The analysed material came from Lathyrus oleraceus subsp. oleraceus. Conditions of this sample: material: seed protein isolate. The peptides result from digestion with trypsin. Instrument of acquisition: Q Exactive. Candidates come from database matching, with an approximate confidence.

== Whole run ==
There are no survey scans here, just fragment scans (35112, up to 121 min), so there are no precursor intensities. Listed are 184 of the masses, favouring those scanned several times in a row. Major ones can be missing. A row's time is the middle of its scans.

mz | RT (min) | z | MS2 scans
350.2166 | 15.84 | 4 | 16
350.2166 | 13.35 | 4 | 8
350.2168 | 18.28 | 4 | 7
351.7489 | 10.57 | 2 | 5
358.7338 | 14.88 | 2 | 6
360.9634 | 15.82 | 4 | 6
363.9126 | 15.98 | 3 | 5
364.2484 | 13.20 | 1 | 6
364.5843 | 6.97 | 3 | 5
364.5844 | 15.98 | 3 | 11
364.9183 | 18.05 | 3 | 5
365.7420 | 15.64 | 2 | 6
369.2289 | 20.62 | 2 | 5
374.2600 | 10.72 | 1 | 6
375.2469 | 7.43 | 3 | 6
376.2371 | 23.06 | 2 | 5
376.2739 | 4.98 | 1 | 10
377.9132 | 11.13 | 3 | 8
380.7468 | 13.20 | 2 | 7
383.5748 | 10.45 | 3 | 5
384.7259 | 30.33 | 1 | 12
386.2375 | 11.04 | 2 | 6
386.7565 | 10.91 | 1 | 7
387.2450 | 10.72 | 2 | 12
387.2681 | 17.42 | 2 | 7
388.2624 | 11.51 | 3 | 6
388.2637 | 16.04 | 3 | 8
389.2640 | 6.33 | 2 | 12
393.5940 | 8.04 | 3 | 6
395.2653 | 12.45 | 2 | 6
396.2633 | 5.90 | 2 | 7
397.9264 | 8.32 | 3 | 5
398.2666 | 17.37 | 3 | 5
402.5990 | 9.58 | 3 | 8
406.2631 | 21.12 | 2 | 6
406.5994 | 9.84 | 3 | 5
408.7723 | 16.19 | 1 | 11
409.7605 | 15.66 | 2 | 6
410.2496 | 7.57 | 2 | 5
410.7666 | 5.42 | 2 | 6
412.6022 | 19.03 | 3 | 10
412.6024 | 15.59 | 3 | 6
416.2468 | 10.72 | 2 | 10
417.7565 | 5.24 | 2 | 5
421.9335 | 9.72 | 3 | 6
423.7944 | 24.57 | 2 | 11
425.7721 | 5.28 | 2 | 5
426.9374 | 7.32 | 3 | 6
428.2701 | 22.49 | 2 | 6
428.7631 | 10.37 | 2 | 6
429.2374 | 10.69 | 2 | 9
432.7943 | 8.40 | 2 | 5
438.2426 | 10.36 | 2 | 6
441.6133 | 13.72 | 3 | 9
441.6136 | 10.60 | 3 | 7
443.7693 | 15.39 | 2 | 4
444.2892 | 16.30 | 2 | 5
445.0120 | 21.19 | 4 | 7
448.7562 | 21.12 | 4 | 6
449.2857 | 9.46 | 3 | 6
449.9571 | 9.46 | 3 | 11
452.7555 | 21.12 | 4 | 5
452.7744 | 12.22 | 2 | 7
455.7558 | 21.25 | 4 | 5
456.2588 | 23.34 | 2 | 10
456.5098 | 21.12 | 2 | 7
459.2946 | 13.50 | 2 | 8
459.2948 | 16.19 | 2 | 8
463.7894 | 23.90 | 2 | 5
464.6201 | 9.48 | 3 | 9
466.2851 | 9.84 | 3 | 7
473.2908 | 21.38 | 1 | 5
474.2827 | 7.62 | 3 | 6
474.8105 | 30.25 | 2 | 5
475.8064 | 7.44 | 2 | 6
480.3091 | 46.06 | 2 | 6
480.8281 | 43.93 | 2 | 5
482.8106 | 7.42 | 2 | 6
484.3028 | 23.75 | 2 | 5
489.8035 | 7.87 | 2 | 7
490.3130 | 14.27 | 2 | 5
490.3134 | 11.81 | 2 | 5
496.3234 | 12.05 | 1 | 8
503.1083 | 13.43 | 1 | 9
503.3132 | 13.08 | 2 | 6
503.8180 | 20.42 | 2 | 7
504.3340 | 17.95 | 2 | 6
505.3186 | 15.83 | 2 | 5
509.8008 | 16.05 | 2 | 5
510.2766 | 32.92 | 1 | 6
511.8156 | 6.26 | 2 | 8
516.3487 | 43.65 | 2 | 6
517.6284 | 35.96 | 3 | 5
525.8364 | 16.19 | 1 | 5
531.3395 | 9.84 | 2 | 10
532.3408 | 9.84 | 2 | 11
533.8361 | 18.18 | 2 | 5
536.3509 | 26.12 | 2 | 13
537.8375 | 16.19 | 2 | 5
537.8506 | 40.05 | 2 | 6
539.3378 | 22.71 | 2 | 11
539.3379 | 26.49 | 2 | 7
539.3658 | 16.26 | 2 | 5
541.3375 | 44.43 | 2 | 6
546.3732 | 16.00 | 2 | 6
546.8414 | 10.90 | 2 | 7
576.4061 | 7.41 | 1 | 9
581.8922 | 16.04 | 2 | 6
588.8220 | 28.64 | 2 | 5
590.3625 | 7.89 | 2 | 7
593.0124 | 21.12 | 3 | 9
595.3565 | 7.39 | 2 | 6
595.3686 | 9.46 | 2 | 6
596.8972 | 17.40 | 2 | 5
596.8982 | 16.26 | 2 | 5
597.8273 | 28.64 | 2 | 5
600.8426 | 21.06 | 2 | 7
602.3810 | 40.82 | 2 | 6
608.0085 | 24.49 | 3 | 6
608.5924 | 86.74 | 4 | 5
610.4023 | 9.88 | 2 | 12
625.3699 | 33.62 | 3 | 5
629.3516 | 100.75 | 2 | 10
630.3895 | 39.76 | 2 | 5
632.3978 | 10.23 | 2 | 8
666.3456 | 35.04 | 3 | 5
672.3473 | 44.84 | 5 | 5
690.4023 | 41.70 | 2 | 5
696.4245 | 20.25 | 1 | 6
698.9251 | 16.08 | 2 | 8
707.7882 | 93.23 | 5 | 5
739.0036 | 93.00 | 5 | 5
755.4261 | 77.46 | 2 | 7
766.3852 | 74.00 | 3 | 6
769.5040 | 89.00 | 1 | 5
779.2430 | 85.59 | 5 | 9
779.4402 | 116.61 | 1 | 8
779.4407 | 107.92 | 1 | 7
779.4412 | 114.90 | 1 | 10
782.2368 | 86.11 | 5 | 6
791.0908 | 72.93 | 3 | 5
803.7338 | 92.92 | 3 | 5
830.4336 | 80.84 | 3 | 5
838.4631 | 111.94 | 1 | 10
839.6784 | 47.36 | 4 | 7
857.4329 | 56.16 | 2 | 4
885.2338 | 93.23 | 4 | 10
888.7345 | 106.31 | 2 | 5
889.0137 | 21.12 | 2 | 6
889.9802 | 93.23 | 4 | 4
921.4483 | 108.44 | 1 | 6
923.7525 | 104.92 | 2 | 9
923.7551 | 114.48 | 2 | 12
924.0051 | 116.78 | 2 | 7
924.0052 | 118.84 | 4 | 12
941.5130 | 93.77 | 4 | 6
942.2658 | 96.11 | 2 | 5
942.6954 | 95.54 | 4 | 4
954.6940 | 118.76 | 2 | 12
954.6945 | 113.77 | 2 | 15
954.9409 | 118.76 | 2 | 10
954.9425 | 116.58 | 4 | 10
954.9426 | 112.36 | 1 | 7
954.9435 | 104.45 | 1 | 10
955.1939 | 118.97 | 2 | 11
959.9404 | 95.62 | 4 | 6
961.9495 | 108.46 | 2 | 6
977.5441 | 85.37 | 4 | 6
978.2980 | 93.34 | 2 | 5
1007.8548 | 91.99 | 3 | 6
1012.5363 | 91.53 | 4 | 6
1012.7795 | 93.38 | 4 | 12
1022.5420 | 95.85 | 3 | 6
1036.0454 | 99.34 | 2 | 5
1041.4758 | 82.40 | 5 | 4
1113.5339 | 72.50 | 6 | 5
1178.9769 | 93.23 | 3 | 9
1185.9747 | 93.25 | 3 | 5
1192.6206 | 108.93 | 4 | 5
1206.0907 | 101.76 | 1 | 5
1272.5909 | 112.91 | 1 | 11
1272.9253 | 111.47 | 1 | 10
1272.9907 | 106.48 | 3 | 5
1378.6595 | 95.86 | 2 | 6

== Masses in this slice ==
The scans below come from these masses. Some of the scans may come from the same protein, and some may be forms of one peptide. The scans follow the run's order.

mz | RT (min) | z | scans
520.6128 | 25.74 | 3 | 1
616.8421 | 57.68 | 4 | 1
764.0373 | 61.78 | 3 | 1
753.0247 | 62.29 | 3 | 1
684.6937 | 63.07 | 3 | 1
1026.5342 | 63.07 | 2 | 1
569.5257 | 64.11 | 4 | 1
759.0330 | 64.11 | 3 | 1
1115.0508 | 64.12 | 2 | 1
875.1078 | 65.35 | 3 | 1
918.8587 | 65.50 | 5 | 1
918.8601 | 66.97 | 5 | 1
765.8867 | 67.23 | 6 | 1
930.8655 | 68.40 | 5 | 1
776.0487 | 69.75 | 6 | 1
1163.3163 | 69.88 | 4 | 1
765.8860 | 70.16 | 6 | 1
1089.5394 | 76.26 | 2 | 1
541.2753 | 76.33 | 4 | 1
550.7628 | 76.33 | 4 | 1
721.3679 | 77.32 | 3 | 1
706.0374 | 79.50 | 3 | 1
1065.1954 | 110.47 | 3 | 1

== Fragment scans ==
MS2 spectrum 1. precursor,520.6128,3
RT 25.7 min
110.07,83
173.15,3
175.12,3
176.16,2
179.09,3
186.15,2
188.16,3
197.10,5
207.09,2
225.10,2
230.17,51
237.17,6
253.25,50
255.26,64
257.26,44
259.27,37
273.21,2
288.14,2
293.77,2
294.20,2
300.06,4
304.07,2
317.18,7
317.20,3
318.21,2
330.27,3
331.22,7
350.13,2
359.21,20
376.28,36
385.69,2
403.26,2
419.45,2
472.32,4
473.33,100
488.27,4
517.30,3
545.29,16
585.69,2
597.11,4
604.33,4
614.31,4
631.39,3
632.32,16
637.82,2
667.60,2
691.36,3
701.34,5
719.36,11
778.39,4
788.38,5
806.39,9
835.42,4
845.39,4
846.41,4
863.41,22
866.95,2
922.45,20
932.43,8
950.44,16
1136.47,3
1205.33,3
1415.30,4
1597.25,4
Peak labels: 376.28: y1+ +K(tmt); 473.33: y2+ +P; 237.17: y2++; 359.21: b1+ +(tmt)-E; 545.29: b2+ +W; 632.32: b3+ +S; 719.36: b4+ +S; 806.39: b5+ +S; 863.41: b6+ +G; 950.44: b7+ +S; 614.31: b3-H2O+; 701.34: b4-H2O+; 788.38: b5-H2O+; 845.39: b6-H2O+; 932.43: b7-H2O+; 331.22: a1+; 517.30: a2+; 604.33: a3+; 691.36: a4+; 778.39: a5+; 835.42: a6+; 922.45: a7+; 197.10: internal-SH-CO; 207.09: internal-SH-H2O; 225.10: internal-SH; 110.07: Imm-H; 230.17: cleaved tag
Rank 1: (tmt)-EWSSSGSHPK(tmt) [very high]
Protein: inorganic diphosphatase (KIW84_024585, A0A9D4YKK0)

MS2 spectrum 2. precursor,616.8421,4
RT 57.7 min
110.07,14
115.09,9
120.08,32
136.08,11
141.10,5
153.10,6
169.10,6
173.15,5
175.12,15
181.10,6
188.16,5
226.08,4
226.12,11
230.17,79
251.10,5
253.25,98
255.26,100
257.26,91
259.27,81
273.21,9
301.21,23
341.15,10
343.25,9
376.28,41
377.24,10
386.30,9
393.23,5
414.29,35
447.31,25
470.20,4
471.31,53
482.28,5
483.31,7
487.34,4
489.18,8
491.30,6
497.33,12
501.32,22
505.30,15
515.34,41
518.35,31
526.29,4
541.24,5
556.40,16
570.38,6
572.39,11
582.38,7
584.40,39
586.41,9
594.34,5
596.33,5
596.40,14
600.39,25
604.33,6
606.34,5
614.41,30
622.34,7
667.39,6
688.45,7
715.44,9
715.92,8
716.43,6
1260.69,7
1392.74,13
Peak labels: 376.28: y1+ +K(tmt); 491.30: y2+ +D; 1392.74: y8+; 301.21: b1+ +(tmt)-A; 414.29: b2+ +I; 471.31: b3+ +G; 584.40: b4+ +L; 715.44: b5+ +M; 1260.69: y7-NH3+; 273.21: a1+; 386.30: a2+; 556.40: a4+; 230.17: cleaved tag
Rank 1: (tmt)-AIGLMPM(ox)IDQGEK(tmt)DDK(tmt) [high]
Protein: inorganic diphosphatase (KIW84_024585, A0A9D4YKK0)

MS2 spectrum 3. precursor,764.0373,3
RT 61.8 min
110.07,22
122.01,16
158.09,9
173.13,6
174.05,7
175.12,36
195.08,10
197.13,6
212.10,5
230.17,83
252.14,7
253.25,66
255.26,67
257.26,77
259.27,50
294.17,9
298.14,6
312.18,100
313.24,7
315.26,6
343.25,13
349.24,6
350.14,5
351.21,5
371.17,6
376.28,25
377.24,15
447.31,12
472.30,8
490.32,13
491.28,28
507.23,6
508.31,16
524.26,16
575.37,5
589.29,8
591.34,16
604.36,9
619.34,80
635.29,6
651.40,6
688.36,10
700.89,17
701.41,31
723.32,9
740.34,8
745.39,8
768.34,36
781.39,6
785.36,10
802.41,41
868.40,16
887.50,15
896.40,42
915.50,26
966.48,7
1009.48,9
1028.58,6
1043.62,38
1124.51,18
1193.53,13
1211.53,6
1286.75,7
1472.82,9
Peak labels: 175.12: y1+ +R; 312.18: y2+ +H; 524.26: y4+ +PD; 377.24: b1+ +[+229.1629]-F; 491.28: b2+ +N; 619.34: b3+ +Q; 768.34: b4+ +C[+45.9877]; 896.40: b5+ +Q; 1009.48: b6+ +L; 1124.51: b7+ +D; 158.09: y1-NH3+; 294.17: y2-H2O+; 507.23: y4-NH3+; 635.29: y5-H2O+; 349.24: a1+; 591.34: a3+; 740.34: a4+; 868.40: a5+; 350.14: internal-PDH; 110.07: Imm-H; 230.17: cleaved tag
Rank 1: [+229.1629]-FNQC[+45.9877]QLDTINALEPDHR at M+1 [high]
Protein: a variant or close relative of Cupin type-1 domain-containing protein (KIW84_063801, A0A9D4W9W0)

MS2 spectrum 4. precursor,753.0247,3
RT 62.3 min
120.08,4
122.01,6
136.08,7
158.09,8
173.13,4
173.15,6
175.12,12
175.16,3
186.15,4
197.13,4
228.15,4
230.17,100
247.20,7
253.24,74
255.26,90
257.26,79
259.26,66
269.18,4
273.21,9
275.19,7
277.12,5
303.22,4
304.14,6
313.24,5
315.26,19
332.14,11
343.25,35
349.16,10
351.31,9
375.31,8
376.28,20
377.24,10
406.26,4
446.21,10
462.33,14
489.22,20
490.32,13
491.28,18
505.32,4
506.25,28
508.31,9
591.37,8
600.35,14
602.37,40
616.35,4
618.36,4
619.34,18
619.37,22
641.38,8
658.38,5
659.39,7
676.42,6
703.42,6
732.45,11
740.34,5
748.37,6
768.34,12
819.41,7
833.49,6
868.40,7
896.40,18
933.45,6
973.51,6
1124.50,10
Peak labels: 175.12: y1+ +R; 506.25: y4+ +PD[-18.0106]H; 748.37: y6+ +LE; 819.41: y7+ +A; 933.45: y8+ +N; 377.24: b1+ +[+229.1629]-F; 491.28: b2+ +N; 619.34: b3+ +Q; 768.34: b4+ +C[+45.9877]; 896.40: b5+ +Q; 1124.50: b7+ +LD; 158.09: y1-NH3+; 489.22: y4-NH3+; 740.34: a4+; 868.40: a5+; 120.08: Imm-F; 230.17: cleaved tag
Rank 1: [+229.1629]-FNQC[+45.9877]QLDSINALEPD[-18.0106]HR [low]
Protein: Cupin type-1 domain-containing protein (KIW84_063801, A0A9D4W9W0), if the peptide is right

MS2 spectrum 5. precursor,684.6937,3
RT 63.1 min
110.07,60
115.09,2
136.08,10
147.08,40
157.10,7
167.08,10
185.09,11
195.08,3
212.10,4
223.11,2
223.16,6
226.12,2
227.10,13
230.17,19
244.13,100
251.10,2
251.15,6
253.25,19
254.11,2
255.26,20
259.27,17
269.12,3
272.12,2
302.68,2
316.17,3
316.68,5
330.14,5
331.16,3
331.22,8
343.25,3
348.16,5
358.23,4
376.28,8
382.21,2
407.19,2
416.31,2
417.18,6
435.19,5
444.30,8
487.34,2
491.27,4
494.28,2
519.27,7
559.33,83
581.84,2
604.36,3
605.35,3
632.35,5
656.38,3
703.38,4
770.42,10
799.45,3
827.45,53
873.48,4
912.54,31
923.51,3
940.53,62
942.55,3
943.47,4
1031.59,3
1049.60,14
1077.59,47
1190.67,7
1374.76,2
Peak labels: 147.08: y1+ +Q; 244.13: y2+ +P; 331.16: y3+ +S; 331.22: b1+ +(tmt)-T; 444.30: b2+ +I; 559.33: b3+ +D; 656.38: b4+ +P; 770.42: b5+ +N; 827.45: b6+ +G; 940.53: b7+ +L; 1077.59: b8+ +H; 1190.67: b9+ +L; 1374.76: b11+ +PS; 226.12: y2-H2O+; 227.10: y2-NH3+; 923.51: b7-NH3+; 416.31: a2+; 799.45: a6+; 912.54: a7+; 1049.60: a8+; 157.10: internal-PS-CO; 167.08: internal-PS-H2O; 185.09: internal-PS; 212.10: internal-PN; 223.11: internal-SY-CO; 223.16: internal-LH-CO; 251.10: internal-SY; 251.15: internal-LH; 254.11: internal-SPS-H2O; 269.12: internal-PNG; 272.12: internal-SPS; 330.14: internal-PSY-H2O; 348.16: internal-PSY; 382.21: internal-PNGL; 435.19: internal-PSYS; 519.27: internal-PNGLH; 632.35: internal-PNGLHL; 110.07: Imm-H; 136.08: Imm-Y; 230.17: cleaved tag
Rank 1: (tmt)-TIDPNGLHLPSYSPSPQ [very high]
Protein: Cupin type-1 domain-containing protein (KIW84_063801, A0A9D4W9W0)

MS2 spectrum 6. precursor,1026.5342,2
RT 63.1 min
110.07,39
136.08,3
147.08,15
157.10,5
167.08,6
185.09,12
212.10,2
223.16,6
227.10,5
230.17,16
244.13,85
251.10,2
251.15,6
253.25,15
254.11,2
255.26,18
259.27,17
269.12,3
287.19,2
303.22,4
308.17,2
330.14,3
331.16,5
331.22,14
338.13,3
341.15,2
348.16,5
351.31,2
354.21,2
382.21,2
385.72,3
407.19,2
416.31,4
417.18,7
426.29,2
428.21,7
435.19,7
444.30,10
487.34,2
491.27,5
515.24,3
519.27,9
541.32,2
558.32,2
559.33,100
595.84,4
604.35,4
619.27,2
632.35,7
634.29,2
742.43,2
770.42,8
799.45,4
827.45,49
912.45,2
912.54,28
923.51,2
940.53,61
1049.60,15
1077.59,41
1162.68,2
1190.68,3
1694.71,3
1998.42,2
The same neutral mass as scan 5, at another charge and at about the same time. Shared peaks include scan 5's b5+, b6+, b7+, b8+, b9+, y1+, y2+ and y3+.
Peak labels: 147.08: y1+ +Q; 244.13: y2+ +P; 331.16: y3+ +S; 428.21: y4+ +P; 515.24: y5+ +S; 331.22: b1+ +(tmt)-T; 444.30: b2+ +I; 559.33: b3+ +D; 770.42: b5+ +PN; 827.45: b6+ +G; 940.53: b7+ +L; 1077.59: b8+ +H; 1190.68: b9+ +L; 595.84: b9++; 227.10: y2-NH3+; 426.29: b2-H2O+; 541.32: b3-H2O+; 923.51: b7-NH3+; 303.22: a1+; 416.31: a2+; 742.43: a5+; 799.45: a6+; 912.54: a7+; 1049.60: a8+; 1162.68: a9+; 157.10: internal-PS-CO; 167.08: internal-PS-H2O; 185.09: internal-PS; 212.10: internal-PN; 223.16: internal-LH-CO; 251.10: internal-SY; 251.15: internal-LH; 269.12: internal-PNG; 308.17: internal-GLH; 330.14: internal-PSY-H2O; 338.13: internal-SYS; 348.16: internal-PSY; 382.21: internal-PNGL; 435.19: internal-PSYS; 519.27: internal-PNGLH; 619.27: internal-PSYSPS; 632.35: internal-PNGLHL; 110.07: Imm-H; 136.08: Imm-Y; 230.17: cleaved tag
Rank 1: (tmt)-TIDPNGLHLPSYSPSPQ [very high]
Protein: Cupin type-1 domain-containing protein (KIW84_063801, A0A9D4W9W0)

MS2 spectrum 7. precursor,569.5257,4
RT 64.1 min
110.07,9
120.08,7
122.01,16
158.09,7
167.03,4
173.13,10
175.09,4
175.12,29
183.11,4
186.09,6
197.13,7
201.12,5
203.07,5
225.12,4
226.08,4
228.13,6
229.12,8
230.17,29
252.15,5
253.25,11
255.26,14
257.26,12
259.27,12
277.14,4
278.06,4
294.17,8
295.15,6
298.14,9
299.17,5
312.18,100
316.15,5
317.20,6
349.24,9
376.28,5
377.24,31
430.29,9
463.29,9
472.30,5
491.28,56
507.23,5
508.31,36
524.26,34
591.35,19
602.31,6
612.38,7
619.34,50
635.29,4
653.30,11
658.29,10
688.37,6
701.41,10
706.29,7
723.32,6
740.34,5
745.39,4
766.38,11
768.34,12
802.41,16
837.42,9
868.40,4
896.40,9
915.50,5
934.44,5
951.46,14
Peak labels: 175.12: y1+ +R; 312.18: y2+ +H; 524.26: y4+ +PD; 653.30: y5+ +E; 766.38: y6+ +L; 837.42: y7+ +A; 951.46: y8+ +N; 377.24: b1+ +[+229.1629]-F; 491.28: b2+ +N; 619.34: b3+ +Q; 768.34: b4+ +C[+45.9877]; 896.40: b5+ +Q; 158.09: y1-NH3+; 294.17: y2-H2O+; 295.15: y2-NH3+; 507.23: y4-NH3+; 635.29: y5-H2O+; 934.44: y8-NH3+; 602.31: b3-NH3+; 349.24: a1+; 463.29: a2+; 591.35: a3+; 740.34: a4+; 868.40: a5+; 173.13: internal-SI-CO; 183.11: internal-SI-H2O; 186.09: internal-NA; 201.12: internal-SI; 203.07: internal-DS; 228.13: internal-IN; 229.12: internal-LD; 278.06: internal-QC[+45.9877]; 298.14: internal-LDS-H2O; 299.17: internal-INA; 316.15: internal-LDS; 110.07: Imm-H; 120.08: Imm-F; 230.17: cleaved tag
Rank 1: [+229.1629]-FNQC[+45.9877]QLDSINALEPDHR [high]
Protein: Cupin type-1 domain-containing protein (KIW84_063801, A0A9D4W9W0)

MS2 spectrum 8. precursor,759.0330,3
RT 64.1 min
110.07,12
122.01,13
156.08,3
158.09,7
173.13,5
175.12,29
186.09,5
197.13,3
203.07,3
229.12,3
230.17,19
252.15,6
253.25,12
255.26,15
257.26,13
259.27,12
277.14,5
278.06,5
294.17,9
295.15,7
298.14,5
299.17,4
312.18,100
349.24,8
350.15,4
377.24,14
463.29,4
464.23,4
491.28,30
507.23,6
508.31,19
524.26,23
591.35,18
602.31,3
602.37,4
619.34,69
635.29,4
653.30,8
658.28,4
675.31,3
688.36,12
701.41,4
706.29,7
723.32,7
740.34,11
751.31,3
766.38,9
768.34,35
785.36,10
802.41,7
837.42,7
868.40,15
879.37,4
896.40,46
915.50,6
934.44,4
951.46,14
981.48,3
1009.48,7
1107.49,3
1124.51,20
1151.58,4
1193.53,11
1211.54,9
Same neutral mass as scan 7, at another charge and at about the same time. Recurring here: scan 7's b5+, y1+, y2+, y4+, y5+, y6+, y7+ and y8+.
Peak labels: 175.12: y1+ +R; 312.18: y2+ +H; 524.26: y4+ +PD; 653.30: y5+ +E; 766.38: y6+ +L; 837.42: y7+ +A; 951.46: y8+ +N; 1151.58: y10+ +SI; 377.24: b1+ +[+229.1629]-F; 491.28: b2+ +N; 619.34: b3+ +Q; 768.34: b4+ +C[+45.9877]; 896.40: b5+ +Q; 1009.48: b6+ +L; 1124.51: b7+ +D; 1211.54: b8+ +S; 158.09: y1-NH3+; 294.17: y2-H2O+; 295.15: y2-NH3+; 507.23: y4-NH3+; 635.29: y5-H2O+; 934.44: y8-NH3+; 602.31: b3-NH3+; 751.31: b4-NH3+; 879.37: b5-NH3+; 1107.49: b7-NH3+; 1193.53: b8-H2O+; 349.24: a1+; 463.29: a2+; 591.35: a3+; 740.34: a4+; 868.40: a5+; 981.48: a6+; 186.09: internal-NA; 203.07: internal-DS; 229.12: internal-LD; 278.06: internal-QC[+45.9877]; 299.17: internal-INA; 350.15: internal-PDH; 110.07: Imm-H; 230.17: cleaved tag
Rank 1: [+229.1629]-FNQC[+45.9877]QLDSINALEPDHR [high]
Protein: Cupin type-1 domain-containing protein (KIW84_063801, A0A9D4W9W0)

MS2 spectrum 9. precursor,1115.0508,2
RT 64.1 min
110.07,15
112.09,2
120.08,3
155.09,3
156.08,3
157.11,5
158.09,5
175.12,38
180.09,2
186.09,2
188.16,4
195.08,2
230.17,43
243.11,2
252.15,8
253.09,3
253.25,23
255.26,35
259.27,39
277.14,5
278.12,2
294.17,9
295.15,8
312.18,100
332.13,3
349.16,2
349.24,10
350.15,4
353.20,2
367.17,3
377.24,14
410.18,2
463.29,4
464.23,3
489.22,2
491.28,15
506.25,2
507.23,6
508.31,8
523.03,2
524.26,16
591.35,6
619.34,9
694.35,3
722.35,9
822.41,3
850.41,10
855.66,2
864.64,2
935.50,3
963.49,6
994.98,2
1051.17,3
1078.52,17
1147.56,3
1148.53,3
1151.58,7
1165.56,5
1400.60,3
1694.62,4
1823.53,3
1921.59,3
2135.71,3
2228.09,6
Compared with scan 7, this peptide measures about 45.99 Da lighter. Recurring here: scan 7's b1+, b2+, b3+, y1+, y2+ and y4+. Shifted by that mass: that scan's b4+ to 722.35, b5+ to 850.41.
Peak labels: 175.12: y1+ +R; 312.18: y2+ +H; 524.26: y4+ +PD; 1151.58: y10+; 377.24: b1+ +[+229.1629]-F; 491.28: b2+ +N; 619.34: b3+ +Q; 722.35: b4+ +C; 850.41: b5+ +Q; 963.49: b6+ +L; 1078.52: b7+ +D; 1165.56: b8+ +S; 157.11: y1-H2O+; 158.09: y1-NH3+; 294.17: y2-H2O+; 295.15: y2-NH3+; 410.18: y3-NH3+; 506.25: y4-H2O+; 507.23: y4-NH3+; 1148.53: b8-NH3+; 349.24: a1+; 463.29: a2+; 591.35: a3+; 694.35: a4+; 822.41: a5+; 935.50: a6+; 186.09: internal-NA; 243.11: internal-NQ; 253.09: internal-DH; 350.15: internal-PDH; 110.07: Imm-H; 112.09: Imm-R-NH3; 120.08: Imm-F; 230.17: cleaved tag
Rank 1: [+229.1629]-FNQCQLDSINALEPDHR [high]
Protein: Cupin type-1 domain-containing protein (KIW84_063801, A0A9D4W9W0)

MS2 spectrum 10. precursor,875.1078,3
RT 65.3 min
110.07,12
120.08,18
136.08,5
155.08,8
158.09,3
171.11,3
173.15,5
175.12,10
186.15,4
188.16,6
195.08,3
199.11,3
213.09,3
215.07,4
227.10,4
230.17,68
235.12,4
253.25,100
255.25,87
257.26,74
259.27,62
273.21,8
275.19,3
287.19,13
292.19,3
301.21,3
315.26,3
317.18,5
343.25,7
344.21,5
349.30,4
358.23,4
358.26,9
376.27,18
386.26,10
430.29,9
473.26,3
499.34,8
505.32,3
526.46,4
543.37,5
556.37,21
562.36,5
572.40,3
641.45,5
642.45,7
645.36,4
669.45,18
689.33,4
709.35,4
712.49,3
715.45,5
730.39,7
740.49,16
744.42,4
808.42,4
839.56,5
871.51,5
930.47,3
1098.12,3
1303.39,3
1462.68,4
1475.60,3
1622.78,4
Peak labels: 175.12: y1+ +R; 317.18: y5++; 730.39: y6+ +P; 287.19: b1+ +[+229.1629]-G; 386.26: b2+ +V; 499.34: b3+ +L; 556.37: b4+ +G; 669.45: b5+ +L; 740.49: b6+ +A; 839.56: b7+ +V; 158.09: y1-NH3+; 358.26: a2+; 641.45: a5+; 712.49: a6+; 136.08: Imm-Y; 230.17: cleaved tag
Rank 1: [+229.1629]-GVLGLAVPGC[+45.9877]PETYEEPRSQSR at M+3 [high]
Protein: Cupin type-1 domain-containing protein (KIW84_063801, A0A9D4W9W0)

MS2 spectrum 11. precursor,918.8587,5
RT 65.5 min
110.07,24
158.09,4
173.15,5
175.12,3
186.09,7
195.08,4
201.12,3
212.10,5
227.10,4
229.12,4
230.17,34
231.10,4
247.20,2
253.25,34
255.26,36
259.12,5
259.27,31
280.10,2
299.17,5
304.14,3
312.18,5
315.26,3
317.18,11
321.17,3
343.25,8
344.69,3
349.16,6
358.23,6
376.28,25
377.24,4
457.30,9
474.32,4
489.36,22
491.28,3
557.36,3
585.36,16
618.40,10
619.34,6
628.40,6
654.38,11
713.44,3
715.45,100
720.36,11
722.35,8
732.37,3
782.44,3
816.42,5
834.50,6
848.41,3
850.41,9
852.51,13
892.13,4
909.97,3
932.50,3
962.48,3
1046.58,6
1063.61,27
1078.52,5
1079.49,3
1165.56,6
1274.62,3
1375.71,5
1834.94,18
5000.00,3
Compared with scan 9, the neutral mass is about 2361.17 Da heavier. Recurring here: that scan's b1+, b2+, b3+, b4+, b5+, b7+ and b8+.
Peak labels: 376.28: y1+ +K[+229.1629]; 489.36: y2+ +L; 618.40: y3+ +E; 715.45: y4+ +P; 358.23: y4++; 852.51: y5+ +H; 1063.61: y7+ +PN; 962.48: y23+++; 377.24: b1+ +[+229.1629]-F; 491.28: b2+ +N; 619.34: b3+ +Q; 722.35: b4+ +C; 850.41: b5+ +Q; 1078.52: b7+ +LD; 1165.56: b8+ +S; 834.50: y5-H2O+; 1046.58: y7-NH3+; 158.09: internal-NA-CO; 186.09: internal-NA; 201.12: internal-SI; 212.10: internal-NP; 227.10: internal-EP; 229.12: internal-LD; 231.10: internal-TE; 299.17: internal-INA; 349.16: internal-PNH; 110.07: Imm-H; 230.17: cleaved tag
Rank 1: [+229.1629]-FNQCQLDSINALEPDHRVESEAGLTETWNPNHPELK[+229.1629] [high]
Protein: Cupin type-1 domain-containing protein (KIW84_063801, A0A9D4W9W0)

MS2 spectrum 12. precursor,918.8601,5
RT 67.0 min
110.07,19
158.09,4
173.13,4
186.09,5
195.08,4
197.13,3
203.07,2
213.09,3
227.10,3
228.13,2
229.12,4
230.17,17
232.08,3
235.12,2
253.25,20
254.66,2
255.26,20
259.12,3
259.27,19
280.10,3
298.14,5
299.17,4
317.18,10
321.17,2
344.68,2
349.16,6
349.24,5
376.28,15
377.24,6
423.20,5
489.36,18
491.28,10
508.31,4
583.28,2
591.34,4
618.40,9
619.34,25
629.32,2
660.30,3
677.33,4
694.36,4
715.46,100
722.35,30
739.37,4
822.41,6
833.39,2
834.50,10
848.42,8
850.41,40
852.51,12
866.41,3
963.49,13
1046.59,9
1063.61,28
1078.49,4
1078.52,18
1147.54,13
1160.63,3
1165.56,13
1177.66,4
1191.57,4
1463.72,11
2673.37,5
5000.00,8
Same precursor as scan 11. Shared peaks include scan 11's b7+, b8+, y1+, y2+, y3+, y4+, y5+ and y7+.
Peak labels: 376.28: y1+ +K[+229.1629]; 489.36: y2+ +L; 618.40: y3+ +E; 715.46: y4+ +P; 852.51: y5+ +H; 1063.61: y7+ +PN; 1177.66: y8+ +N; 2673.37: y21+; 377.24: b1+ +[+229.1629]-F; 491.28: b2+ +N; 619.34: b3+ +Q; 722.35: b4+ +C; 850.41: b5+ +Q; 963.49: b6+ +L; 1078.52: b7+ +D; 1165.56: b8+ +S; 1463.72: b11+ +INA; 834.50: y5-H2O+; 1046.59: y7-NH3+; 1160.63: y8-NH3+; 833.39: b5-NH3+; 1147.54: b8-H2O+; 349.24: a1+; 591.34: a3+; 694.36: a4+; 822.41: a5+; 158.09: internal-NA-CO; 186.09: internal-NA; 203.07: internal-DS; 213.09: internal-PD; 227.10: internal-EP; 228.13: internal-IN; 229.12: internal-LD; 232.08: internal-QC; 235.12: internal-HP; 299.17: internal-INA; 349.16: internal-PNH; 110.07: Imm-H; 230.17: cleaved tag
Rank 1: [+229.1629]-FNQCQLDSINALEPDHRVESEAGLTETWNPNHPELK[+229.1629] [high]
Protein: Cupin type-1 domain-containing protein (KIW84_063801, A0A9D4W9W0)

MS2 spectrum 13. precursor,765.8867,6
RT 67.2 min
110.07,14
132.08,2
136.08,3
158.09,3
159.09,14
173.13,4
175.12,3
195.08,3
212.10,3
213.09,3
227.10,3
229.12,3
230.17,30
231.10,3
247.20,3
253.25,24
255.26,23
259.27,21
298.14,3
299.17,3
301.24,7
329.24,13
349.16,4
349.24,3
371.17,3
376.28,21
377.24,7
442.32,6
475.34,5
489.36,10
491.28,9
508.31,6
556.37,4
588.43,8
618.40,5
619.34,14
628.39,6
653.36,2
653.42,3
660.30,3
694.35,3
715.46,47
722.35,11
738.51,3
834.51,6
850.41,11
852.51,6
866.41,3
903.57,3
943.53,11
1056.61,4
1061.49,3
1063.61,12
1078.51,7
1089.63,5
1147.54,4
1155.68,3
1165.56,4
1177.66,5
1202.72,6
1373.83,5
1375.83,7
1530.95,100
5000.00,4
The same neutral mass as scan 12, at another charge and at about the same time. Recurring here: that scan's b8+, y1+, y2+, y3+, y4+, y5+, y7+ and y8+.
Peak labels: 376.28: y1+ +K[+229.1629]; 489.36: y2+ +L; 618.40: y3+ +E; 715.46: y4+ +P; 852.51: y5+ +H; 1063.61: y7+ +PN; 1177.66: y8+ +N; 377.24: b1+ +[+229.1629]-F; 491.28: b2+ +N; 619.34: b3+ +Q; 722.35: b4+ +C; 850.41: b5+ +Q; 1078.51: b7+ +LD; 1165.56: b8+ +S; 834.51: y5-H2O+; 1061.49: b7-NH3+; 1147.54: b8-H2O+; 349.24: a1+; 694.35: a4+; 299.17: internal-INA; 349.16: internal-PNH; 110.07: Imm-H; 159.09: Imm-W; 230.17: cleaved tag
Rank 1: [+229.1629]-FNQCQLDSINALEPDHRVESEAGLTETWNPNHPELK[+229.1629] [high]
Protein: Cupin type-1 domain-containing protein (KIW84_063801, A0A9D4W9W0)

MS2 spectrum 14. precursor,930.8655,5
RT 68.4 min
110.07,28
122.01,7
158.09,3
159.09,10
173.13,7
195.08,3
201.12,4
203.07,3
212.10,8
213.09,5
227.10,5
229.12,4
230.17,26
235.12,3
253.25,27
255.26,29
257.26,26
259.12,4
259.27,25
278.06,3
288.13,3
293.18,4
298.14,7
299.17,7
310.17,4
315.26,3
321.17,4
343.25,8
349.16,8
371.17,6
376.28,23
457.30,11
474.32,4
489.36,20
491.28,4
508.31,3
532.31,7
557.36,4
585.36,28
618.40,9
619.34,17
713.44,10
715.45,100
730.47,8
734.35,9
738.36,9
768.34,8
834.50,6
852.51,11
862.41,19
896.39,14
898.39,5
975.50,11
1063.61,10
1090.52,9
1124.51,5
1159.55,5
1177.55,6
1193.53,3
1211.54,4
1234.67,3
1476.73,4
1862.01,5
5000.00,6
Peak labels: 376.28: y1+ +K[+229.1629]; 489.36: y2+ +L; 618.40: y3+ +E; 715.45: y4+ +P; 852.51: y5+ +H; 1063.61: y7+ +PN; 532.31: y7++; 491.28: b2+ +[+229.1629]-FN; 619.34: b3+ +Q; 768.34: b4+ +C[+45.9877]; 896.39: b5+ +Q; 1124.51: b7+ +LD; 834.50: y5-H2O+; 299.17: internal-INA; 349.16: internal-PNH; 734.35: internal-PDHRVE; 110.07: Imm-H; 159.09: Imm-W; 230.17: cleaved tag
Rank 1: [+229.1629]-FNQC[+45.9877]QLDTINALEPDHRVESEAGLTETWNPNHPELK[+229.1629] [high]
Protein: a variant or close relative of Cupin type-1 domain-containing protein (KIW84_063801, A0A9D4W9W0)

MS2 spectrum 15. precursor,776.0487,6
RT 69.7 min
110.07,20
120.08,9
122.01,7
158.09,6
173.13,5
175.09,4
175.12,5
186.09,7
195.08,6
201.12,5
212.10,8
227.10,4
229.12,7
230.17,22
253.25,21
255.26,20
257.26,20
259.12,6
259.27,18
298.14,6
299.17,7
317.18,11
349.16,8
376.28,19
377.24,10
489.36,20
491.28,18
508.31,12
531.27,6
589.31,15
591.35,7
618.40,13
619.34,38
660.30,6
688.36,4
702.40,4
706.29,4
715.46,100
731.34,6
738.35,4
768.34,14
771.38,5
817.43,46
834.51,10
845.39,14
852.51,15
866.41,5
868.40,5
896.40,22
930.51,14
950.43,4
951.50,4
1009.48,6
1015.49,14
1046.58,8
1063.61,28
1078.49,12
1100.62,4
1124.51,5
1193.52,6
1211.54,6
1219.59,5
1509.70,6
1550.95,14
Peak labels: 376.28: y1+ +K[+229.1629]; 489.36: y2+ +L; 618.40: y3+ +E; 715.46: y4+ +P; 852.51: y5+ +H; 1063.61: y7+ +PN; 377.24: b1+ +[+229.1629]-F; 491.28: b2+ +N; 619.34: b3+ +Q; 768.34: b4+ +C[+45.9877]; 896.40: b5+ +Q; 1009.48: b6+ +L; 1124.51: b7+ +D; 834.51: y5-H2O+; 1046.58: y7-NH3+; 591.35: a3+; 868.40: a5+; 201.12: internal-LD-CO; 212.10: internal-NP; 227.10: internal-EP; 229.12: internal-LD; 349.16: internal-PNH; 110.07: Imm-H; 120.08: Imm-F; 230.17: cleaved tag
Rank 1: [+229.1629]-FNQC[+45.9877]QLDTIN[+0.9840]ALEPDHRVESEAGLTETWNPNHPELK[+229.1629] [low]; [+229.1629]-FNQC[+45.9877]QLDTINALEPDHRVESEAGLTETWN[+0.9840]PNHPELK[+229.1629] [very low]; [+229.1629]-FNQC[+45.9877]QLDTINALEPDHRVESEAGLTETWNPNHPELK[+229.1629] at M+1 [very low]
Deamidation and a 13C precursor both add about 1 Da.
Protein: a variant or close relative of Cupin type-1 domain-containing protein (KIW84_063801, A0A9D4W9W0)

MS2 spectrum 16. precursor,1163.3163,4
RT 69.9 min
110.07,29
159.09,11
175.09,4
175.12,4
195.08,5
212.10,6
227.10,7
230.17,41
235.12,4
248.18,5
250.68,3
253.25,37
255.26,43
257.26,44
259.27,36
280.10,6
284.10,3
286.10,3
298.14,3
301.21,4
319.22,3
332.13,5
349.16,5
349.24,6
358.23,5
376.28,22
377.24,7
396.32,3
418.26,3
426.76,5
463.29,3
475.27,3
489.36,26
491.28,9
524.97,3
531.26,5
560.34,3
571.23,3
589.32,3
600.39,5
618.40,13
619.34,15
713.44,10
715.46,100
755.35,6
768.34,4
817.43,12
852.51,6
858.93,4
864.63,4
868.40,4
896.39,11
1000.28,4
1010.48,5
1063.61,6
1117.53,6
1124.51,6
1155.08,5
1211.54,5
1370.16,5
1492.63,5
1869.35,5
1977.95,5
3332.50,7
The same neutral mass as scan 14, in a different charge state. Recurring here: that scan's b5+, b7+, y1+, y2+, y3+, y4+, y5+ and y7+.
Peak labels: 376.28: y1+ +K[+229.1629]; 489.36: y2+ +L; 618.40: y3+ +E; 715.46: y4+ +P; 358.23: y4++; 852.51: y5+ +H; 426.76: y5++; 1063.61: y7+ +PN; 377.24: b1+ +[+229.1629]-F; 491.28: b2+ +N; 619.34: b3+ +Q; 768.34: b4+ +C[+45.9877]; 896.39: b5+ +Q; 1124.51: b7+ +LD; 1977.95: b15+; 600.39: y3-H2O+; 475.27: y6-NH3++; 349.24: a1+; 463.29: a2+; 868.40: a5+; 212.10: internal-NP; 227.10: internal-EP; 235.12: internal-HP; 349.16: internal-PNH; 110.07: Imm-H; 159.09: Imm-W; 230.17: cleaved tag
Rank 1: [+229.1629]-FNQC[+45.9877]QLDTINALEPDHRVESEAGLTETWNPNHPELK[+229.1629] [high]
Protein: a variant or close relative of Cupin type-1 domain-containing protein (KIW84_063801, A0A9D4W9W0)

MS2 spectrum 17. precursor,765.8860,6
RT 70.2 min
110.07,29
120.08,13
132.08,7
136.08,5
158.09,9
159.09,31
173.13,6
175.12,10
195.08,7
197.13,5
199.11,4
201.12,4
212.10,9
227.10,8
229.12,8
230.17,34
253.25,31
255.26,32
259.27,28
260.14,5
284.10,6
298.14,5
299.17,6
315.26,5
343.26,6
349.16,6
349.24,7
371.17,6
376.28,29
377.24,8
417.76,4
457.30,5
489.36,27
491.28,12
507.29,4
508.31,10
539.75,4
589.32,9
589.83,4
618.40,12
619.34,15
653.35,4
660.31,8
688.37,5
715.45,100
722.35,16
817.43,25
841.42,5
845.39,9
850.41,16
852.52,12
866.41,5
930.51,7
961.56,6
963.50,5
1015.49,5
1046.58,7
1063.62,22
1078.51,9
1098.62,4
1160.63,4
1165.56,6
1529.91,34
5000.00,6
The same precursor as scan 13, but 3 min later. Shared peaks include scan 13's b7+, b8+, y1+, y2+, y3+, y4+, y5+ and y7+.
Peak labels: 376.28: y1+ +K[+229.1629]; 489.36: y2+ +L; 618.40: y3+ +E; 715.45: y4+ +P; 852.52: y5+ +H; 1063.62: y7+ +PN; 377.24: b1+ +[+229.1629]-F; 491.28: b2+ +N; 619.34: b3+ +Q; 722.35: b4+ +C; 850.41: b5+ +Q; 963.50: b6+ +L; 1078.51: b7+ +D; 1165.56: b8+ +S; 417.76: y5-H2O++; 1046.58: y7-NH3+; 1160.63: y8-NH3+; 349.24: a1+; 173.13: internal-SI-CO; 199.11: internal-EP-CO; 201.12: internal-SI; 212.10: internal-NP; 227.10: internal-EP; 299.17: internal-INA; 349.16: internal-PNH; 110.07: Imm-H; 120.08: Imm-F; 159.09: Imm-W; 230.17: cleaved tag
Rank 1: [+229.1629]-FNQCQLDSINALEPDHRVESEAGLTETWNPNHPELK[+229.1629] [high]
Protein: Cupin type-1 domain-containing protein (KIW84_063801, A0A9D4W9W0)

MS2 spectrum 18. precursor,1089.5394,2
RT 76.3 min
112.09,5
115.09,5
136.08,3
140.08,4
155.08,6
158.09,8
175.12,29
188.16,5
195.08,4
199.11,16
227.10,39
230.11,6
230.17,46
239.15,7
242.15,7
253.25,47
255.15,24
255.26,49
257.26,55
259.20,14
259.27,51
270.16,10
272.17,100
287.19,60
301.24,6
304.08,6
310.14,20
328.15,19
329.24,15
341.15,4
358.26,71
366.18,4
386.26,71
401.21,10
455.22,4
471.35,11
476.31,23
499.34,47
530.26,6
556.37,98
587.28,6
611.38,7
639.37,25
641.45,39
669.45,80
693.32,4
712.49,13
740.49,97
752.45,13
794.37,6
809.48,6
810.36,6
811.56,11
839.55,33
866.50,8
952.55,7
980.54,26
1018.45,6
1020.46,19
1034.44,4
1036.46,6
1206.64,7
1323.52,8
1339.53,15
Peak labels: 175.12: y1+ +R; 272.17: y2+ +P; 401.21: y3+ +E; 530.26: y4+ +E; 693.32: y5+ +Y; 794.37: y6+ +T; 1020.46: y8+ +PE; 1339.53: y11+ +P[+15.9949]GC[+45.9877]; 287.19: b1+ +[+229.1629]-G; 386.26: b2+ +V; 499.34: b3+ +L; 556.37: b4+ +G; 669.45: b5+ +L; 740.49: b6+ +A; 839.55: b7+ +V; 158.09: y1-NH3+; 255.15: y2-NH3+; 259.20: a1+; 358.26: a2+; 471.35: a3+; 641.45: a5+; 712.49: a6+; 811.56: a7+; 199.11: internal-PE-CO; 227.10: internal-PE; 242.15: internal-GLA; 304.08: internal-GC[+45.9877]P; 310.14: internal-PET-H2O; 328.15: internal-PET; 112.09: Imm-R-NH3; 136.08: Imm-Y; 230.17: cleaved tag
Rank 1: [+229.1629]-GVLGLAVP[+15.9949]GC[+45.9877]PETYEEPR [very low]
Protein: Cupin type-1 domain-containing protein (KIW84_063801, A0A9D4W9W0), if the peptide is right

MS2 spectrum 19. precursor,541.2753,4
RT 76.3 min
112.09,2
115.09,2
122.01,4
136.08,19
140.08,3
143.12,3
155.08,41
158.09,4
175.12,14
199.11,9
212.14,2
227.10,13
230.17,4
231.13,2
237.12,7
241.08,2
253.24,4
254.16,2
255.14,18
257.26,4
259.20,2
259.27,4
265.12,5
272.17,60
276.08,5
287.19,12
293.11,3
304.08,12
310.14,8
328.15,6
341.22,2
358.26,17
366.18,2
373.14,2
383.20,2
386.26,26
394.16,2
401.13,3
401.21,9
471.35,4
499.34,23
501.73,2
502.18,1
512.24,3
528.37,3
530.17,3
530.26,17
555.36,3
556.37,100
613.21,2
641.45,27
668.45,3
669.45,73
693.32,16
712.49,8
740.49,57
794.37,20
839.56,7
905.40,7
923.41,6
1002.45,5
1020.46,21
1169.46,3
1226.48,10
Peak labels: 175.12: y1+ +R; 272.17: y2+ +P; 401.21: y3+ +E; 530.26: y4+ +E; 693.32: y5+ +Y; 794.37: y6+ +T; 923.41: y7+ +E; 1020.46: y8+ +P; 1169.46: y9+ +C[+45.9877]; 1226.48: y10+ +G; 287.19: b1+ +[+229.1629]-G; 386.26: b2+ +V; 499.34: b3+ +L; 556.37: b4+ +G; 669.45: b5+ +L; 740.49: b6+ +A; 839.56: b7+ +V; 158.09: y1-NH3+; 254.16: y2-H2O+; 255.14: y2-NH3+; 383.20: y3-H2O+; 512.24: y4-H2O+; 905.40: y7-H2O+; 1002.45: y8-H2O+; 501.73: y8-H2O++; 259.20: a1+; 358.26: a2+; 471.35: a3+; 528.37: a4+; 641.45: a5+; 712.49: a6+; 155.08: internal-PG; 199.11: internal-PE-CO; 227.10: internal-PE; 237.12: internal-TY-CO; 265.12: internal-TY; 293.11: internal-YE; 304.08: internal-PGC[+45.9877]; 310.14: internal-PET-H2O; 328.15: internal-PET; 341.22: internal-GLAV; 394.16: internal-ETY; 401.13: internal-PGC[+45.9877]P; 530.17: internal-PGC[+45.9877]PE; 112.09: Imm-R-NH3; 136.08: Imm-Y; 230.17: cleaved tag
Rank 1: [+229.1629]-GVLGLAVPGC[+45.9877]PETYEEPR [high]
Protein: Cupin type-1 domain-containing protein (KIW84_063801, A0A9D4W9W0)

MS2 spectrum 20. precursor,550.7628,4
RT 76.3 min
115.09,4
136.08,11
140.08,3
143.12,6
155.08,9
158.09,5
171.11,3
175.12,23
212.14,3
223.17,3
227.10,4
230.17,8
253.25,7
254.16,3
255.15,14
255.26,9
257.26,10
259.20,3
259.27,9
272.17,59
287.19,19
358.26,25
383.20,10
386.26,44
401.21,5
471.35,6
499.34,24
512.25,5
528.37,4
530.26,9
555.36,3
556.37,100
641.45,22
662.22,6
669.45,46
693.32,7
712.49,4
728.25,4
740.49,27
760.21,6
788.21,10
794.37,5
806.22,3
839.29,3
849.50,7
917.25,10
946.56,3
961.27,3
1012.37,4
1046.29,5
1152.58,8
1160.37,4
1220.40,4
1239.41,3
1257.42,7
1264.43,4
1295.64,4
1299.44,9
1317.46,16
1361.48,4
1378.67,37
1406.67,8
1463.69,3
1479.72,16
Peak labels: 175.12: y1+ +R; 272.17: y2+ +P; 401.21: y3+ +E; 530.26: y4+ +E; 693.32: y5+ +Y; 794.37: y6+ +T; 1264.43: y10+; 1361.48: y11+ +P; 287.19: b1+ +[+229.1629]-G; 386.26: b2+ +V; 499.34: b3+ +L; 556.37: b4+ +G; 669.45: b5+ +L; 740.49: b6+ +A; 1406.67: b12+; 158.09: y1-NH3+; 254.16: y2-H2O+; 255.15: y2-NH3+; 383.20: y3-H2O+; 512.25: y4-H2O+; 259.20: a1+; 358.26: a2+; 471.35: a3+; 528.37: a4+; 641.45: a5+; 712.49: a6+; 1378.67: a12+; 143.12: internal-LG-CO; 155.08: internal-PG; 171.11: internal-LG; 227.10: internal-EP; 136.08: Imm-Y; 230.17: cleaved tag
Rank 1: (tmt)-GVLGLAVPGC(mmts)PETYEEPR with a calcium ion in place of two protons (+37.947 Da); the site is not settled [low]
Protein: Cupin type-1 domain-containing protein (KIW84_063801, A0A9D4W9W0), if the peptide is right

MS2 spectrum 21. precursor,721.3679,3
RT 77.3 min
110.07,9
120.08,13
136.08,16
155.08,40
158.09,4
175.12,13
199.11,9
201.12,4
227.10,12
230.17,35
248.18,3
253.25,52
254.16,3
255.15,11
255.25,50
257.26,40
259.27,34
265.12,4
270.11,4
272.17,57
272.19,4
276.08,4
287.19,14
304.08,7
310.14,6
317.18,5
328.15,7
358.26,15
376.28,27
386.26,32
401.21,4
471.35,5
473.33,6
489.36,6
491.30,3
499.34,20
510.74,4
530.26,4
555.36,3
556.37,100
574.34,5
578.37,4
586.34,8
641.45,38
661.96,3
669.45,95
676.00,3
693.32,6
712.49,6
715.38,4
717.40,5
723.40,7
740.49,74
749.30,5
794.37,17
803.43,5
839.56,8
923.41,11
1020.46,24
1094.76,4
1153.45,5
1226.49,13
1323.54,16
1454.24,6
The same neutral mass as scan 19, in a different charge state. The peaks in common include scan 19's y2+, y3+, y4+, y5+, y6+, y7+, y8+ and y10+.
Peak labels: 175.12: y1+ +R; 272.17: y2+ +P; 401.21: y3+ +E; 530.26: y4+ +E; 693.32: y5+ +Y; 794.37: y6+ +T; 923.41: y7+ +E; 1020.46: y8+ +P; 510.74: y8++; 1226.49: y10+ +GC[+45.9877]; 1323.54: y11+ +P; 287.19: b1+ +[+229.1629]-G; 386.26: b2+ +V; 499.34: b3+ +L; 556.37: b4+ +G; 669.45: b5+ +L; 740.49: b6+ +A; 839.56: b7+ +V; 158.09: y1-NH3+; 254.16: y2-H2O+; 255.15: y2-NH3+; 358.26: a2+; 471.35: a3+; 641.45: a5+; 712.49: a6+; 155.08: internal-PG; 199.11: internal-PE-CO; 227.10: internal-PE; 265.12: internal-TY; 304.08: internal-PGC[+45.9877]; 310.14: internal-PET-H2O; 328.15: internal-PET; 749.30: internal-PETYEE; 136.08: Imm-Y; 230.17: cleaved tag
Rank 1: [+229.1629]-GVLGLAVPGC[+45.9877]PETYEEPR [high]
Protein: Cupin type-1 domain-containing protein (KIW84_063801, A0A9D4W9W0)

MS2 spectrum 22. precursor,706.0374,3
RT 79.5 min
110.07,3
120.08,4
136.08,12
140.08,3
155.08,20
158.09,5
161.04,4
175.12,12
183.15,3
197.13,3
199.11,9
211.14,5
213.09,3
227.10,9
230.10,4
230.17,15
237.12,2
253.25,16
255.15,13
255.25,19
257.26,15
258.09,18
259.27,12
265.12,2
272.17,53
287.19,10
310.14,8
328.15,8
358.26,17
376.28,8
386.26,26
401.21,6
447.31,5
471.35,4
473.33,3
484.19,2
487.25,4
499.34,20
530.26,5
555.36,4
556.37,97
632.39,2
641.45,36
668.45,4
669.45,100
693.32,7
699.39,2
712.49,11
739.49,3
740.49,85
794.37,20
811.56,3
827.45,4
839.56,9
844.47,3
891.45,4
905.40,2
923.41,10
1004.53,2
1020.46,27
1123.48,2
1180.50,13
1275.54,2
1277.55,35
Relative to scan 19, this peptide measures about 45.98 Da lighter. Shared peaks include scan 19's y1+, y2+, y3+, y4+, y5+, y6+, y7+ and y8+. Shifted by that mass: that scan's y9+ to 1123.48, y10+ to 1180.50.
Peak labels: 175.12: y1+ +R; 272.17: y2+ +P; 401.21: y3+ +E; 530.26: y4+ +E; 693.32: y5+ +Y; 794.37: y6+ +T; 923.41: y7+ +E; 1020.46: y8+ +P; 1123.48: y9+ +C; 1180.50: y10+ +G; 1277.55: y11+ +P; 287.19: b1+ +[+229.1629]-G; 386.26: b2+ +V; 499.34: b3+ +L; 556.37: b4+ +G; 669.45: b5+ +L; 740.49: b6+ +A; 839.56: b7+ +V; 158.09: y1-NH3+; 255.15: y2-NH3+; 905.40: y7-H2O+; 358.26: a2+; 471.35: a3+; 641.45: a5+; 712.49: a6+; 811.56: a7+; 155.08: internal-PG; 161.04: internal-GC; 197.13: internal-VP; 199.11: internal-PE-CO; 227.10: internal-PE; 237.12: internal-TY-CO; 258.09: internal-PGC; 265.12: internal-TY; 310.14: internal-PET-H2O; 328.15: internal-PET; 484.19: internal-PGCPE; 136.08: Imm-Y; 230.17: cleaved tag
Rank 1: [+229.1629]-GVLGLAVPGCPETYEEPR [high]
Protein: Cupin type-1 domain-containing protein (KIW84_063801, A0A9D4W9W0)

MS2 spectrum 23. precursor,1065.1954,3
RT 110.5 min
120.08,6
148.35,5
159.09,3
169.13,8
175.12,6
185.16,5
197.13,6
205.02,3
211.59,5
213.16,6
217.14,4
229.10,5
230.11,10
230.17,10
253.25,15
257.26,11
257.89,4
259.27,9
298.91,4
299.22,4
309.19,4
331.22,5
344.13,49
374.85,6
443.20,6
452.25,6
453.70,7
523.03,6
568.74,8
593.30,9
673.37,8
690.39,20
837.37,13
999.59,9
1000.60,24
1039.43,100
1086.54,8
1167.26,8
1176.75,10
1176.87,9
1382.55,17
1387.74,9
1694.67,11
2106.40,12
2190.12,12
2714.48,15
Peak labels: 175.12: y1+ +R; 690.39: y6+; 999.59: y9+ +PVL; 1387.74: y12+ +MQE; 331.22: b1+ +[+229.1629]-T; 593.30: b3+ +IC[+45.9877]; 837.37: b5+ +ED; 1039.43: b7+ +SD; 1382.55: b10+ +PMD; 673.37: y6-NH3+; 344.13: internal-DPM; 443.20: internal-PMDV; 120.08: Imm-F; 230.17: cleaved tag
Rank 1: [+229.1629]-TIC[+45.9877]EDSDPMDVLVLMQEPVLPGTFLR [high]
Protein: inorganic diphosphatase (KIW84_024585, A0A9D4YKK0)

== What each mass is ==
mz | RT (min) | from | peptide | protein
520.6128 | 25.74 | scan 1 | (tmt)-EWSSSGSHPK(tmt) | inorganic diphosphatase (A0A9D4YKK0)
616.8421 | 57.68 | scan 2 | (tmt)-AIGLMPM(ox)IDQGEK(tmt)DDK(tmt) | inorganic diphosphatase (A0A9D4YKK0)
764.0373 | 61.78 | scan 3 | [+229.1629]-FNQC[+45.9877]QLDTINALEPDHR at M+1 | a variant or close relative of Cupin type-1 domain-containing protein (A0A9D4W9W0)
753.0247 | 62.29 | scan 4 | [+229.1629]-FNQC[+45.9877]QLDSINALEPD[-18.0106]HR (only a guess) | Cupin type-1 domain-containing protein (A0A9D4W9W0), if the peptide is right
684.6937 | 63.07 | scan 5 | (tmt)-TIDPNGLHLPSYSPSPQ | Cupin type-1 domain-containing protein (A0A9D4W9W0)
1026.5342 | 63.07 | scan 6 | (tmt)-TIDPNGLHLPSYSPSPQ | Cupin type-1 domain-containing protein (A0A9D4W9W0)
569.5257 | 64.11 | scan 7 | [+229.1629]-FNQC[+45.9877]QLDSINALEPDHR | Cupin type-1 domain-containing protein (A0A9D4W9W0)
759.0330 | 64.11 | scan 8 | [+229.1629]-FNQC[+45.9877]QLDSINALEPDHR | Cupin type-1 domain-containing protein (A0A9D4W9W0)
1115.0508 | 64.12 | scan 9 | [+229.1629]-FNQCQLDSINALEPDHR | Cupin type-1 domain-containing protein (A0A9D4W9W0)
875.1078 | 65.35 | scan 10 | [+229.1629]-GVLGLAVPGC[+45.9877]PETYEEPRSQSR at M+3 | Cupin type-1 domain-containing protein (A0A9D4W9W0)
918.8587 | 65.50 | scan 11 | [+229.1629]-FNQCQLDSINALEPDHRVESEAGLTETWNPNHPELK[+229.1629] | Cupin type-1 domain-containing protein (A0A9D4W9W0)
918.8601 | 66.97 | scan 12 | [+229.1629]-FNQCQLDSINALEPDHRVESEAGLTETWNPNHPELK[+229.1629] | Cupin type-1 domain-containing protein (A0A9D4W9W0)
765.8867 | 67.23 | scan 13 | [+229.1629]-FNQCQLDSINALEPDHRVESEAGLTETWNPNHPELK[+229.1629] | Cupin type-1 domain-containing protein (A0A9D4W9W0)
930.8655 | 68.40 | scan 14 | [+229.1629]-FNQC[+45.9877]QLDTINALEPDHRVESEAGLTETWNPNHPELK[+229.1629] | a variant or close relative of Cupin type-1 domain-containing protein (A0A9D4W9W0)
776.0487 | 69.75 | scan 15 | [+229.1629]-FNQC[+45.9877]QLDTIN[+0.9840]ALEPDHRVESEAGLTETWNPNHPELK[+229.1629] (uncertain) | a variant or close relative of Cupin type-1 domain-containing protein (A0A9D4W9W0)
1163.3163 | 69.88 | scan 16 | [+229.1629]-FNQC[+45.9877]QLDTINALEPDHRVESEAGLTETWNPNHPELK[+229.1629] | a variant or close relative of Cupin type-1 domain-containing protein (A0A9D4W9W0)
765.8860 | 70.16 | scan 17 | [+229.1629]-FNQCQLDSINALEPDHRVESEAGLTETWNPNHPELK[+229.1629] | Cupin type-1 domain-containing protein (A0A9D4W9W0)
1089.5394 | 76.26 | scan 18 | [+229.1629]-GVLGLAVP[+15.9949]GC[+45.9877]PETYEEPR (only a guess) | Cupin type-1 domain-containing protein (A0A9D4W9W0), if the peptide is right
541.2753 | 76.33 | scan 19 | [+229.1629]-GVLGLAVPGC[+45.9877]PETYEEPR | Cupin type-1 domain-containing protein (A0A9D4W9W0)
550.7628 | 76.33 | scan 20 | (tmt)-GVLGLAVPGC(mmts)PETYEEPR and a calcium ion in place of two protons (+37.947 Da), position not fixed by the fragments (only a guess) | Cupin type-1 domain-containing protein (A0A9D4W9W0), if the peptide is right
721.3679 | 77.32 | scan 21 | [+229.1629]-GVLGLAVPGC[+45.9877]PETYEEPR | Cupin type-1 domain-containing protein (A0A9D4W9W0)
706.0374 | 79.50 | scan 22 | [+229.1629]-GVLGLAVPGCPETYEEPR | Cupin type-1 domain-containing protein (A0A9D4W9W0)
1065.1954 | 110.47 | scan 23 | [+229.1629]-TIC[+45.9877]EDSDPMDVLVLMQEPVLPGTFLR | inorganic diphosphatase (A0A9D4YKK0)

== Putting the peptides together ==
- Scans 1, 2 and 23: 3 peptides of inorganic diphosphatase (KIW84_024585, A0A9D4YKK0). These scans cover residues 9-18, 95-120 and 123-138 of its 213 residues.
- Scans 3, 5, 6, 7, 8, 9, 10, 11, 12, 13, 14, 15, 16, 17, 19, 21 and 22: 7 peptides of Cupin type-1 domain-containing protein (KIW84_063801, A0A9D4W9W0) or of its close relatives. Scans 4, 18 and 20 may belong here too.